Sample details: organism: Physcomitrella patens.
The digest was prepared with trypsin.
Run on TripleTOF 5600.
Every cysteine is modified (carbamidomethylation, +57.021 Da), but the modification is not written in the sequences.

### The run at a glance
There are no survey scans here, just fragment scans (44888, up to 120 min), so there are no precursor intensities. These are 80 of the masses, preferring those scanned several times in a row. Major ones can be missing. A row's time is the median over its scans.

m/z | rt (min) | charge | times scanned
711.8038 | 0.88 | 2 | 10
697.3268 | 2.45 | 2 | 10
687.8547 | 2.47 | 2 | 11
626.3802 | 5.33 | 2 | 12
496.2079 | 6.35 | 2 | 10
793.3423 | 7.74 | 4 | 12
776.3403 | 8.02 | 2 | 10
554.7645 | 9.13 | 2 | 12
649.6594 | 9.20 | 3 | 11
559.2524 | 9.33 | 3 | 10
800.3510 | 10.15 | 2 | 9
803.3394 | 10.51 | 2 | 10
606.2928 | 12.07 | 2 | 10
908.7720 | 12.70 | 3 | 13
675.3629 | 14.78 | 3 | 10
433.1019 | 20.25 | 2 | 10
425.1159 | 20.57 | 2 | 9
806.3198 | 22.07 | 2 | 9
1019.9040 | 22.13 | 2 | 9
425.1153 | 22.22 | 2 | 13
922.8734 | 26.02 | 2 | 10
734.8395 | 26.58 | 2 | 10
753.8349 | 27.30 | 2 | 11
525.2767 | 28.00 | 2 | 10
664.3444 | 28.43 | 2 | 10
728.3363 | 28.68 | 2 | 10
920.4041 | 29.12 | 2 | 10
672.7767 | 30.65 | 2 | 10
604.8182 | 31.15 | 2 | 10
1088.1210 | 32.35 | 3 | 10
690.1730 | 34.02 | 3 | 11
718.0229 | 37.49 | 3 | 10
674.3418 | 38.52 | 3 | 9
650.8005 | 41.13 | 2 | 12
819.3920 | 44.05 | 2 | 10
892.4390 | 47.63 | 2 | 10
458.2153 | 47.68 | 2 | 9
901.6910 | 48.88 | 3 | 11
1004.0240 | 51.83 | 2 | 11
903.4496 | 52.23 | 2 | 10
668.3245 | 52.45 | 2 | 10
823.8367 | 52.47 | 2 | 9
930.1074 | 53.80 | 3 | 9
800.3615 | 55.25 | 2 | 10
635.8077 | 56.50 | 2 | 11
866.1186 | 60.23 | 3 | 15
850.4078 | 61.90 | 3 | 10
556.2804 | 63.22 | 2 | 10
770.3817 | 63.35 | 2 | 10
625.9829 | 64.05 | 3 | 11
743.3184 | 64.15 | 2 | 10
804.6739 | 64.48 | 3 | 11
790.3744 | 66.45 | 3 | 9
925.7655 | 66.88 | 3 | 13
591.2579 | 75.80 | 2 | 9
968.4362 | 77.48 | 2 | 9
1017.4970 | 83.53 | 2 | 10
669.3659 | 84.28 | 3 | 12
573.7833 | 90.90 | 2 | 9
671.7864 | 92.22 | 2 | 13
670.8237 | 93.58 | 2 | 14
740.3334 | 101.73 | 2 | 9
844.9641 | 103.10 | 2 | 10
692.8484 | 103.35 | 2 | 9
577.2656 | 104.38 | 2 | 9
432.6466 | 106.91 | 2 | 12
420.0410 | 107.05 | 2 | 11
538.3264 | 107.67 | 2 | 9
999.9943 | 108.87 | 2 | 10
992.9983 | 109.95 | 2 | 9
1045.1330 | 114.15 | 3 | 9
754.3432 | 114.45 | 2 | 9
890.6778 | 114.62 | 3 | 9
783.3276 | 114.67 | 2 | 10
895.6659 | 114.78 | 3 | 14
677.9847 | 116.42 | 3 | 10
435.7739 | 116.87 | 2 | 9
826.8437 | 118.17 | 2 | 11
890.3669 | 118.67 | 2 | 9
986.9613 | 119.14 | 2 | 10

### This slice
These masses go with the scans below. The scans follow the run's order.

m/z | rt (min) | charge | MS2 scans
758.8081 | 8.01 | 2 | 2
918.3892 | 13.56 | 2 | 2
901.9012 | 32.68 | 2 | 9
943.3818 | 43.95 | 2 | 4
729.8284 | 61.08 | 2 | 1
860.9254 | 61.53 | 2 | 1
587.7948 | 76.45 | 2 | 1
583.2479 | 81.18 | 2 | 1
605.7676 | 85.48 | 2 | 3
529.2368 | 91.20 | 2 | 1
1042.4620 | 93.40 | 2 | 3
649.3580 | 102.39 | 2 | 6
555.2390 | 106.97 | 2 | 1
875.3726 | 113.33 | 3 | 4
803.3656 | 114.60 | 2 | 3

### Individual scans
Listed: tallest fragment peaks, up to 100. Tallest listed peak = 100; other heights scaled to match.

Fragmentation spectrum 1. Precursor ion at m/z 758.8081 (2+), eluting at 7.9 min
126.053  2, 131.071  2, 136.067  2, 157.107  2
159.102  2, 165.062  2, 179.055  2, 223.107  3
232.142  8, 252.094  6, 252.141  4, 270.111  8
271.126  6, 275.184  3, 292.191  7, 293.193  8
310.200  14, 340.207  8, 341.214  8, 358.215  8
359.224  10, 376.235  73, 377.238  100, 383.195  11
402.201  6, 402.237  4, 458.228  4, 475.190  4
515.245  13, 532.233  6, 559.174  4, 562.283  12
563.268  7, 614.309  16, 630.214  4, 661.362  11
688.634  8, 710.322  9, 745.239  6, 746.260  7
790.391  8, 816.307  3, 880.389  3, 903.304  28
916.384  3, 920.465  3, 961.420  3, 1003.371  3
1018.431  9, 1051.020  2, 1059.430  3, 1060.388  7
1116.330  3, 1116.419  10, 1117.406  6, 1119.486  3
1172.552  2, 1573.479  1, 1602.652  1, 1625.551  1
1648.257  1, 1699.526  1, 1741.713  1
Suggested sequence: [Acetyl]-ASSLGGVSADACS[Phospho]GR 99%
Peak labels: y2 (232.142), b3-H2O (270.111), b4-H2O (383.195), b5 (458.228), b6 (515.245), y5-H3PO4 (532.233), y4 (559.174), b7 (614.309), y5 (630.214), y6 (745.239), y8 (903.304), y10-H3PO4 (961.420), y11-H3PO4 (1018.431), y11 (1116.419)

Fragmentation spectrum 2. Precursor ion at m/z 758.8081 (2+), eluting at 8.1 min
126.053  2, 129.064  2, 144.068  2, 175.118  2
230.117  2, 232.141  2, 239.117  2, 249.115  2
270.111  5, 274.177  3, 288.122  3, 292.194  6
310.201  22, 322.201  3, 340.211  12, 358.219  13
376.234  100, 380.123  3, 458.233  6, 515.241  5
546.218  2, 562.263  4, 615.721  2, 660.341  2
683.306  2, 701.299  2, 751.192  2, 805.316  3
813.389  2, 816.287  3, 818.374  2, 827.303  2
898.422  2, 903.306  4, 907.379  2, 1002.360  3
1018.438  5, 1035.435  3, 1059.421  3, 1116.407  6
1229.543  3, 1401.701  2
Same precursor as scan 1 and at about the same time. A modification may sit on another residue here, which would move the fragments between the two sites. Shared peaks include that scan's b5, b6, y2, y8 and y11.
Suggested sequence: [Acetyl]-ASSLGGVS[Phospho]ADACSGR 50%; else [Acetyl]-ASSLGGVSADACS[Phospho]GR 45%
The doubt is over which residue is modified.
Peak labels (first sequence): y1 (175.118), y2 (232.141), b3-H2O (270.111), b3 (288.122), b5 (458.233), b6 (515.241), y8-H3PO4 (805.316), y8 (903.306), y9 (1002.360), y11-H3PO4 (1018.438), y11 (1116.407)

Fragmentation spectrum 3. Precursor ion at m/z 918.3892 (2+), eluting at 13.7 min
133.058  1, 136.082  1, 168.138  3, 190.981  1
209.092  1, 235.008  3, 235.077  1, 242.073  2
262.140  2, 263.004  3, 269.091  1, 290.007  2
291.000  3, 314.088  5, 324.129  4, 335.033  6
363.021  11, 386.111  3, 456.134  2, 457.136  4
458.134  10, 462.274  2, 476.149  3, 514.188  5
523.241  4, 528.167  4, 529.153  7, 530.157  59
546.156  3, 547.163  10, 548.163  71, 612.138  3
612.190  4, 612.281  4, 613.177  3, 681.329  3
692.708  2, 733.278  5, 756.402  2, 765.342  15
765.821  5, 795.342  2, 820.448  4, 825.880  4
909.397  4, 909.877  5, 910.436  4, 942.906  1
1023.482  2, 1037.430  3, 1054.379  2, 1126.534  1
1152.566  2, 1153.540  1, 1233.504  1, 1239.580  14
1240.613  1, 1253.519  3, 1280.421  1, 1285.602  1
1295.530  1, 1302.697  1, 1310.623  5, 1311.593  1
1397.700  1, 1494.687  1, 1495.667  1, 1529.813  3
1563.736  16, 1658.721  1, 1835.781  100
Suggested sequence: SSS[Phospho]PSASELQTSANFDK 85%; else S[Phospho]SSPSASELQTSANFDK 5%; else SS[Phospho]SPSASELQTSANFDK 5%
The doubt is over which residue is modified.
Peak labels (first sequence): y2 (262.140), y4 (523.241), y6 (681.329), y7-NH3 (765.342), y16-H3PO4++ (825.880), p-H2O++ (909.397), p-NH3++ (909.877), y8 (910.436), y10 (1152.566), y11 (1239.580), b13-H2O (1295.530), y12 (1310.623), y14 (1494.687), y15-H3PO4 (1563.736), p (1835.781)

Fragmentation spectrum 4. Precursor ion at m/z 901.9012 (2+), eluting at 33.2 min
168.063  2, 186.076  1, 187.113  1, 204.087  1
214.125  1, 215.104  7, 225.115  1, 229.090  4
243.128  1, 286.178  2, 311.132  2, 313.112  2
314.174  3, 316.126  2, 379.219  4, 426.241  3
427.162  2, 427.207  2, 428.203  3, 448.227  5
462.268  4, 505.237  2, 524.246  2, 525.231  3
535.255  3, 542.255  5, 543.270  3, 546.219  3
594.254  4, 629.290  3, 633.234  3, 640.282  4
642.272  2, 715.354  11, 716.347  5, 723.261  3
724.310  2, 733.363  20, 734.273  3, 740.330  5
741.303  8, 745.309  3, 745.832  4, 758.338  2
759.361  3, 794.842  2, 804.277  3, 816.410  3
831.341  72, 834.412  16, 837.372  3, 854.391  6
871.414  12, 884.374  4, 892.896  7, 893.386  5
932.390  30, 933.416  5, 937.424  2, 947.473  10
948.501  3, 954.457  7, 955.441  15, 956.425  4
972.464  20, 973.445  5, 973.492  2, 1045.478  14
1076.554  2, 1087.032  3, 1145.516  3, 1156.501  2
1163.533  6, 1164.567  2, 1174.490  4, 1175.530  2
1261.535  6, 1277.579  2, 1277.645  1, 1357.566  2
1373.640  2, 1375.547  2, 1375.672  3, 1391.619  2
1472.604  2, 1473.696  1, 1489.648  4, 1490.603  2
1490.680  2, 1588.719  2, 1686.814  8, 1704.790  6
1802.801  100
Suggested sequence: DVVNNSELTPTSS[Phospho]FGR 85%; else DVVNNSELTPTS[Phospho]SFGR 10%
The doubt is over which residue is modified.
Peak labels (first sequence): b2 (215.104), a3 (286.178), b3 (314.174), internal NNS (316.126), y4-H3PO4 (448.227), b5-H2O (524.246), b5-NH3 (525.231), y5-H3PO4 (535.255), b5 (542.255), b6 (629.290), y5 (633.234), y7-H3PO4 (733.363), y6 (734.273), b7-H2O (740.330), b7-NH3 (741.303), y13++ (745.309), b7 (758.338), y14++ (794.842), y7 (831.341), y8-H3PO4 (834.412), b8-NH3 (854.391), b8 (871.414), p-H2O++ (892.896), p-NH3++ (893.386), y8 (932.390), b9-H2O (954.457), b9-NH3 (955.441), b9 (972.464), y9 (1045.478), y10-H3PO4 (1076.554), y10-H2O (1156.501), y11 (1261.535), y12-H2O (1357.566), y13-NH3 (1472.604), b14-H3PO4 (1473.696), y13 (1489.648), y14 (1588.719), p (1802.801)

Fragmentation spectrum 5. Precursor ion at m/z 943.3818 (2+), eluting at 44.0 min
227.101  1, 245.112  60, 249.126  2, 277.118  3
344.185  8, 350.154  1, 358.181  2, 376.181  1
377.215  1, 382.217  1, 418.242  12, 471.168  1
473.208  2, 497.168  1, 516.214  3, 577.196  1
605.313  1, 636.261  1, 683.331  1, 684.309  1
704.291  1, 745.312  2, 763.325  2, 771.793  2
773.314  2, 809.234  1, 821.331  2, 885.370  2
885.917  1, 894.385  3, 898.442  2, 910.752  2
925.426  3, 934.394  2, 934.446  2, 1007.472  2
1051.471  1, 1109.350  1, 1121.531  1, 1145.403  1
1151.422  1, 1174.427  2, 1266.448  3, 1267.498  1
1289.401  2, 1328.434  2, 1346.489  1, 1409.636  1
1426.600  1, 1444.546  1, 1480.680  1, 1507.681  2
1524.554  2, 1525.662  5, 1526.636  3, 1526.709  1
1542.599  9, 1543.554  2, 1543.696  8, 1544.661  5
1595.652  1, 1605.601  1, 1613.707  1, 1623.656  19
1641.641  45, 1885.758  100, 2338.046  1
Suggested sequence: EFVDYS[Phospho]SEHDGPVVPE 30%; else EFVDYSS[Phospho]EHDGPVVPE 15%; else EFVDY[Phospho]SSEHDGPVVPE 15%
The doubt is over which residue is modified.
Peak labels (first sequence): y2-H2O (227.101), y2 (245.112), a2 (249.126), b2 (277.118), y3 (344.185), b3-H2O (358.181), b3 (376.181), b4-H2O (473.208), b5-H2O (636.261), b13++ (771.793), b14++ (821.331), p-H3PO4++ (894.385), b9 (1174.427), b11-H2O (1328.434), b13-H2O (1524.554), b13 (1542.599), b14-H3PO4 (1543.696), b14-H2O (1623.656), b14 (1641.641), p (1885.758)

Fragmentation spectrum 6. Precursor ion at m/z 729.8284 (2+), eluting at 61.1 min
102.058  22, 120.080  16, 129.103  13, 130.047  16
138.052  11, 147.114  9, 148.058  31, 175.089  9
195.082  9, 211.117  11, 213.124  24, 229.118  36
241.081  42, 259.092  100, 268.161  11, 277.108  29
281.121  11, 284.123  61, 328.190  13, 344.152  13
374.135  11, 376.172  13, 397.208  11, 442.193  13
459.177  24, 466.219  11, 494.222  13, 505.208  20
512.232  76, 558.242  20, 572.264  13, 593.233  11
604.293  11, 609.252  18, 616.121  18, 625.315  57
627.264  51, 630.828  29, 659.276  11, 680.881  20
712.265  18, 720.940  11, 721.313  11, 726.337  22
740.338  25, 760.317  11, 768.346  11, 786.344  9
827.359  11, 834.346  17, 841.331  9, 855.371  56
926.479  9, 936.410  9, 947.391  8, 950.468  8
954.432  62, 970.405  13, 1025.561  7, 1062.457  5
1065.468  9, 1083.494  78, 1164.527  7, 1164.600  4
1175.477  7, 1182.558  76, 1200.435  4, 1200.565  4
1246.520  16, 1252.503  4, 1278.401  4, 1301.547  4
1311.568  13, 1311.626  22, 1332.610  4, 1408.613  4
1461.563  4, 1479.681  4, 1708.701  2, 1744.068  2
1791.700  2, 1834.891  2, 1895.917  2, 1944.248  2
Suggested sequence: IDPADLDDVEVEE 99%
Peak labels: y1 (148.058), b2 (229.118), y2-H2O (259.092), y2 (277.108), internal DPA (284.123), y3 (376.172), b4 (397.208), b5-H2O (494.222), y4 (505.208), b5 (512.232), y5 (604.293), b6 (625.315), internal PADLDD (627.264), p-NH3++ (721.313), b7 (740.338), y7 (834.346), b8 (855.371), b9 (954.432), y9 (1062.457), b10-H2O (1065.468), b10 (1083.494), b11-H2O (1164.527), b11 (1182.558)

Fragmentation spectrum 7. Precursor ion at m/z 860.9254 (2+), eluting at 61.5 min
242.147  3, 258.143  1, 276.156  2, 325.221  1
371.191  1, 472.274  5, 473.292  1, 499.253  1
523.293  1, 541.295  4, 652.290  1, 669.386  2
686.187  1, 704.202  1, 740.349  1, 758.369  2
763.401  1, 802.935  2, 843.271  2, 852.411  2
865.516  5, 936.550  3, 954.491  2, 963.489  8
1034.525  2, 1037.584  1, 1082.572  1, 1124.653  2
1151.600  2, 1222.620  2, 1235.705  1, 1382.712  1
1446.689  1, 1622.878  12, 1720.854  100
Suggested sequence: LQEQSTAPVKS[Phospho]PVEK 99%
Peak labels: b2 (242.147), y2-H2O (258.143), y2 (276.156), internal PVK (325.221), b3 (371.191), y4 (472.274), b4 (499.253), y5-H3PO4 (541.295), y6-H3PO4 (669.386), y13++ (740.349), b7 (758.369), p-NH3++ (852.411), y8-H3PO4 (865.516), y9-H3PO4 (936.550), b9 (954.491), y8 (963.489), y9 (1034.525), y10-H3PO4 (1037.584), b10 (1082.572), y11-H3PO4 (1124.653), b11-H3PO4 (1151.600), y11 (1222.620), p (1720.854)

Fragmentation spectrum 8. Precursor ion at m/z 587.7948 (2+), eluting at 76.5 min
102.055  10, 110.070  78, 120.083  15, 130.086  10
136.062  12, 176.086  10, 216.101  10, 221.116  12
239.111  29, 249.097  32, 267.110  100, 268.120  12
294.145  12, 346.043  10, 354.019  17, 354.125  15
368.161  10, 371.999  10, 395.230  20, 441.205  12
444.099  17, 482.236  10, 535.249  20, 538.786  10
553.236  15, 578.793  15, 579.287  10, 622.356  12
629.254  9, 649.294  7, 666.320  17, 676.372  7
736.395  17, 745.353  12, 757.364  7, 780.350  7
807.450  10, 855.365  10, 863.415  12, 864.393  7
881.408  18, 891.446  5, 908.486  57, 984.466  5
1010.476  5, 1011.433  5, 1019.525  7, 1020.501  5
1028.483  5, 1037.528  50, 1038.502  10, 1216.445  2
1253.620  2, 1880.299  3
Suggested sequence: HETANINTFK 99%
Peak labels: immonium E (102.055), immonium H (110.070), immonium F (120.083), y1-NH3 (130.086), a2 (239.111), b2-H2O (249.097), b2 (267.110), b5-H2O++ (268.120), b3 (368.161), y3 (395.230), b8++ (441.205), b5 (553.236), p-H2O++ (578.793), p-NH3++ (579.287), y5 (622.356), b6-NH3 (649.294), b6 (666.320), y6 (736.395), b8-NH3 (864.393), b8 (881.408), y8 (908.486), b9-H2O (1010.476), y9-H2O (1019.525), y9-NH3 (1020.501), b9 (1028.483), y9 (1037.528)

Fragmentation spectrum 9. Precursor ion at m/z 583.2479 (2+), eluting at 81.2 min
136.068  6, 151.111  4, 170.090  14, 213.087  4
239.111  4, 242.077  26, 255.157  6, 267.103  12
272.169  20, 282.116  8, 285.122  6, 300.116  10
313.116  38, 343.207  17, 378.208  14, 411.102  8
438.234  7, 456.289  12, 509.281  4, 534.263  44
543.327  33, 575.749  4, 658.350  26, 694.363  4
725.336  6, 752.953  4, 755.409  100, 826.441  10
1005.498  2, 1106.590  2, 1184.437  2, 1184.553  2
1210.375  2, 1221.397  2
Suggested sequence: GS[Phospho]DAPDSIAPR 99%
Peak labels: internal PD (213.087), b3-H3PO4 (242.077), y2 (272.169), internal PDS (300.116), b4-H3PO4 (313.116), y3 (343.207), y7++ (378.208), y4 (456.289), p-H3PO4++ (534.263), y5 (543.327), y6 (658.350), y7 (755.409), y8 (826.441)

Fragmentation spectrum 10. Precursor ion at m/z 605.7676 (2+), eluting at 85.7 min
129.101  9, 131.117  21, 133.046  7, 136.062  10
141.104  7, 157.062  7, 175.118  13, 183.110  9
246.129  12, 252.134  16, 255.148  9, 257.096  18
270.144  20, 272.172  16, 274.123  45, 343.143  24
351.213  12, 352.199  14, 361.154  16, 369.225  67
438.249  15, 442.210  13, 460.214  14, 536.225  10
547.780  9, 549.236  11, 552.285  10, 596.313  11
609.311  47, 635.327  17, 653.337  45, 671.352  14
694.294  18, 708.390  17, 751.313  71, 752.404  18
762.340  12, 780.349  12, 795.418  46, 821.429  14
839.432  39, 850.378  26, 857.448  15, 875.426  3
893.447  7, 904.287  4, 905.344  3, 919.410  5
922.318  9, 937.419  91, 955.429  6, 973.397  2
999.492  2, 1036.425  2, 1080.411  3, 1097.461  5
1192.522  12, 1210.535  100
Suggested sequence: LCSVGGTS[Phospho]PPR 99%
Peak labels: y1 (175.118), a2 (246.129), y2-NH3 (255.148), y2 (272.172), b2 (274.123), b3-H2O (343.143), y3-H2O (351.213), y3-NH3 (352.199), b3 (361.154), y3 (369.225), y4-H3PO4 (438.249), b4-H2O (442.210), b4 (460.214), y4 (536.225), y10++ (549.236), y6-H3PO4 (596.313), y7-H3PO4 (653.337), y6 (694.294), y7 (751.313), y8-H3PO4 (752.404), y9-H3PO4 (839.432), y8 (850.378), y9-H2O (919.410), y9 (937.419), b10 (1036.425), y10-NH3 (1080.411), y10 (1097.461), p (1210.535)

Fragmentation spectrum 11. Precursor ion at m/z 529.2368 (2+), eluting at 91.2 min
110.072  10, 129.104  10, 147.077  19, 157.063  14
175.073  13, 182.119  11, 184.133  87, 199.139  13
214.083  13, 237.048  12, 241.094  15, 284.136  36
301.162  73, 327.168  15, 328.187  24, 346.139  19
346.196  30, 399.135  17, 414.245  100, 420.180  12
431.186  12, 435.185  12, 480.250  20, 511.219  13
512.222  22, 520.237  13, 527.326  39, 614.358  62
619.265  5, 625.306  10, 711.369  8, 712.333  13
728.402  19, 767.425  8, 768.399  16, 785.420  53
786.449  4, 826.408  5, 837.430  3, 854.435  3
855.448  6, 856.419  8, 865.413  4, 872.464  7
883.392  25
Suggested sequence: SSGNSLLGS[Phospho]R 99%
Peak labels: a2 (147.077), b2-H2O (157.063), b2 (175.073), b3-H2O (214.083), y3-H3PO4 (301.162), b4 (346.139), y3 (399.135), y4-H3PO4 (414.245), p-H3PO4++ (480.250), y4 (512.222), p-H2O++ (520.237), y5-H3PO4 (527.326), y6-H3PO4 (614.358), y5 (625.306), y6 (712.333), y7-H3PO4 (728.402), y8-H3PO4 (785.420), y9-H3PO4 (872.464), y8 (883.392)

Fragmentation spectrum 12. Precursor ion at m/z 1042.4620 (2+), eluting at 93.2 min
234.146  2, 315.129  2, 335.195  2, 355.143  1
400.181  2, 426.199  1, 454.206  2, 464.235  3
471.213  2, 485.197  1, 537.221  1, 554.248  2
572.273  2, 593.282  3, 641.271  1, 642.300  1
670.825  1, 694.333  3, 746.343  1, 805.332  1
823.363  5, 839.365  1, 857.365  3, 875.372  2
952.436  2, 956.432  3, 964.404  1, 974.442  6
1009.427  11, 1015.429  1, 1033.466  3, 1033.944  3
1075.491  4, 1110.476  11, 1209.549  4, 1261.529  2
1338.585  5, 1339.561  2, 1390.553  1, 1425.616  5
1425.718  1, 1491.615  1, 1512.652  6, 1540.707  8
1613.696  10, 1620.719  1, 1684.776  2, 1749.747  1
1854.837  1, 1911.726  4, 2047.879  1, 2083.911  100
Suggested sequence: GVNEATSSEVTGEETEETSK 99%
Peak labels: y2 (234.146), internal NEA (315.129), y3 (335.195), b4 (400.181), y4 (464.235), b5 (471.213), b6-H2O (554.248), b6 (572.273), y5 (593.282), y6 (694.333), b8 (746.343), y7 (823.363), b9-H2O (857.365), b9 (875.372), b10-H2O (956.432), y18++ (964.404), b10 (974.442), y9 (1009.427), p-H2O++ (1033.466), p-NH3++ (1033.944), b11 (1075.491), y10 (1110.476), y11 (1209.549), y12 (1338.585), y13 (1425.616), b15 (1491.615), y14 (1512.652), y15 (1613.696), b16 (1620.719), b17 (1749.747), p (2083.911)

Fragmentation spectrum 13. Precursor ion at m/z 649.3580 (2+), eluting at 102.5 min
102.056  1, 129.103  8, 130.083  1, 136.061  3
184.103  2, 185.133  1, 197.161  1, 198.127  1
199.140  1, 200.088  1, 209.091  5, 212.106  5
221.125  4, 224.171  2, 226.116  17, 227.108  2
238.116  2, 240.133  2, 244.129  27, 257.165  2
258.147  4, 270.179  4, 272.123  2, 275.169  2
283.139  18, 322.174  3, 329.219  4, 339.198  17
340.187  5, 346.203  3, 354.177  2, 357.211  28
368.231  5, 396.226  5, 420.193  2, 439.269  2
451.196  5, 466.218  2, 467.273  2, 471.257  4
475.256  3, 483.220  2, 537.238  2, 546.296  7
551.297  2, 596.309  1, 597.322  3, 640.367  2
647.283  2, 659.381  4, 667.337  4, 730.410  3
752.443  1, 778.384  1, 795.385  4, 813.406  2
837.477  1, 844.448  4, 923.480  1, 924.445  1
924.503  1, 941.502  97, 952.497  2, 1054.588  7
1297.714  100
Suggested sequence: DKIPNAIAEAQK 99%
Peak labels: immonium E (102.056), y1-H2O (129.103), b2-H2O (226.116), b2 (244.129), y2-NH3 (258.147), internal AEA (272.123), y2 (275.169), internal PNA (283.139), a3 (329.219), b3-H2O (339.198), b3-NH3 (340.187), y3 (346.203), b3 (357.211), internal IPNA (396.226), y9++ (471.257), y4 (475.256), y5 (546.296), y6 (659.381), y7 (730.410), b7 (752.443), y8 (844.448), y9-H2O (923.480), y9 (941.502), b9 (952.497), y10 (1054.588), p (1297.714)

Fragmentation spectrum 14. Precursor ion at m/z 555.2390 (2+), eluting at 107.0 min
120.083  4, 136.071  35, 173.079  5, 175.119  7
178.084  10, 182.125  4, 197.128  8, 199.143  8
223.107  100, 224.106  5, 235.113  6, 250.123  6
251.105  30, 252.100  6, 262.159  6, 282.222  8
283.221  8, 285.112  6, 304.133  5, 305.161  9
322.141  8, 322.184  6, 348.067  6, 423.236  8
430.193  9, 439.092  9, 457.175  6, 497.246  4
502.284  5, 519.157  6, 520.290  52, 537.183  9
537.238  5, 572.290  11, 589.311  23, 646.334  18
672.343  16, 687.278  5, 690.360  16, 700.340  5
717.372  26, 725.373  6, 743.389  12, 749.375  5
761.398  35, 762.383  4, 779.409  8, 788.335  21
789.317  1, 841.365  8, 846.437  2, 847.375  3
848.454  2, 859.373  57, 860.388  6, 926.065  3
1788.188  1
Suggested sequence: SYATS[Phospho]PTFR 99%
Peak labels: immonium F (120.083), y1 (175.119), a2 (223.107), b2 (251.105), b3-H2O (304.133), y2-NH3 (305.161), b3 (322.141), y2 (322.184), y3 (423.236), y7++ (430.193), y4-H2O (502.284), y4 (520.290), y5-H3PO4 (589.311), y6-H3PO4 (690.360), y7-H3PO4 (761.398), y6 (788.335), y7-H2O (841.365), y7 (859.373)

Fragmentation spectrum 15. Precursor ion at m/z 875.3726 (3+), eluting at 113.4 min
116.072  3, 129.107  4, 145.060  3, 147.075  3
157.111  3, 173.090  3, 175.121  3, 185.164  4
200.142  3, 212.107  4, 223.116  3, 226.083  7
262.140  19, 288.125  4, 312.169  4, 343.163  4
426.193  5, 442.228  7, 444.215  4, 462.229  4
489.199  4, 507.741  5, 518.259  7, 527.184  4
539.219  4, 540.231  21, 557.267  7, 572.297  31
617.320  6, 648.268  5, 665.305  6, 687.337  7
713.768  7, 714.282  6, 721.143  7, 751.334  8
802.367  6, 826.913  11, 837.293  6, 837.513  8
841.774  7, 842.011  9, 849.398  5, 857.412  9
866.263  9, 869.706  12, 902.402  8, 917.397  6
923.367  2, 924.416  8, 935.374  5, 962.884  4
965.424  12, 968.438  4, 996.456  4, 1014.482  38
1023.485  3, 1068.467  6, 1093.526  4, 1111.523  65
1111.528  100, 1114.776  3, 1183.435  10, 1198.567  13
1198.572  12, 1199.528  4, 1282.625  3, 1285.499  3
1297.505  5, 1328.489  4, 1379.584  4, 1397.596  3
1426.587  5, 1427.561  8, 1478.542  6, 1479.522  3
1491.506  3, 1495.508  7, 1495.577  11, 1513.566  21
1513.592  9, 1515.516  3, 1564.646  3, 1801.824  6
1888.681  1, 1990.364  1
Suggested sequence: VIGGDS[Phospho]ATSADENESPPTEDPNVDK 35%; else VIGGDSATS[Phospho]ADENESPPTEDPNVDK 30%; else VIGGDSAT[Phospho]SADENESPPTEDPNVDK 25%
The doubt is over which residue is modified.
Peak labels (first sequence): a2 (185.164), y2 (262.140), internal IGGD (343.163), b5 (442.228), y9++ (507.741), internal PPTED (540.231), y5 (572.297), y6 (687.337), p-NH3+++ (869.706), y9-H2O (996.456), y9 (1014.482), y10-H2O (1093.526), y10 (1111.528), b12 (1183.435), y11 (1198.567), b13-H3PO4 (1199.528), b13 (1297.505), b15-H2O (1495.577), b15 (1513.566)

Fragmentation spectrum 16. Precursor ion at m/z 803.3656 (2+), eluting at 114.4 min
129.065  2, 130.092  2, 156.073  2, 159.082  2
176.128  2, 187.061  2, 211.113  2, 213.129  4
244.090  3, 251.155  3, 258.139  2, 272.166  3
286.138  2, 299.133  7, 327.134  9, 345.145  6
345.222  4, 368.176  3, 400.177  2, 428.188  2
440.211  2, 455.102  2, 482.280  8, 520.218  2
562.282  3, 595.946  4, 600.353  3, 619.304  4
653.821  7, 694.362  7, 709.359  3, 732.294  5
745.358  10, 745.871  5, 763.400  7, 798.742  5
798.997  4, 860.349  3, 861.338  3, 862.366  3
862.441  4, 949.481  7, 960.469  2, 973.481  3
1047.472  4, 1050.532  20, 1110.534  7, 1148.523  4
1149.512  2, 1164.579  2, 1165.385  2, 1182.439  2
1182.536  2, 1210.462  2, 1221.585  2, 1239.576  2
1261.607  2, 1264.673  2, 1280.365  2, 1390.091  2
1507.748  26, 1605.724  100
Suggested sequence: DAGTITSVS[Phospho]PDHGIR 95%
Peak labels: b3 (244.090), b4-H2O (327.134), b4 (345.145), y3 (345.222), b5-H2O (440.211), y4 (482.280), y6 (694.362), b8 (745.358), y7-H3PO4 (763.400), y8-H3PO4 (862.441), y9-H3PO4 (949.481), y9 (1047.472), y10-H3PO4 (1050.532), y10 (1148.523), y11 (1261.607), y12-H3PO4 (1264.673), p (1605.724)

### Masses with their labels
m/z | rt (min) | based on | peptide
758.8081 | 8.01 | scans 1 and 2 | [Acetyl]-ASSLGGVSADACS[Phospho]GR
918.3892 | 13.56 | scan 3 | SSS[Phospho]PSASELQTSANFDK (site uncertain)
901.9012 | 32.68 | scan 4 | DVVNNSELTPTSS[Phospho]FGR (site uncertain)
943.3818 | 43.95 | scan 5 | EFVDYS[Phospho]SEHDGPVVPE (only a guess)
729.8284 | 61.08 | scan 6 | IDPADLDDVEVEE
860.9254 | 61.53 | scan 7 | LQEQSTAPVKS[Phospho]PVEK
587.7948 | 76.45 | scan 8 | HETANINTFK
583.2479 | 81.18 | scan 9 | GS[Phospho]DAPDSIAPR
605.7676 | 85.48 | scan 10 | LCSVGGTS[Phospho]PPR
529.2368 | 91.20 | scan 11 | SSGNSLLGS[Phospho]R
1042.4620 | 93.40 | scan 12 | GVNEATSSEVTGEETEETSK
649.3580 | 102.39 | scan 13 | DKIPNAIAEAQK
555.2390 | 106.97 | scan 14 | SYATS[Phospho]PTFR
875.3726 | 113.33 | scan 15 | VIGGDS[Phospho]ATSADENESPPTEDPNVDK (site uncertain)
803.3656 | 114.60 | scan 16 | DAGTITSVS[Phospho]PDHGIR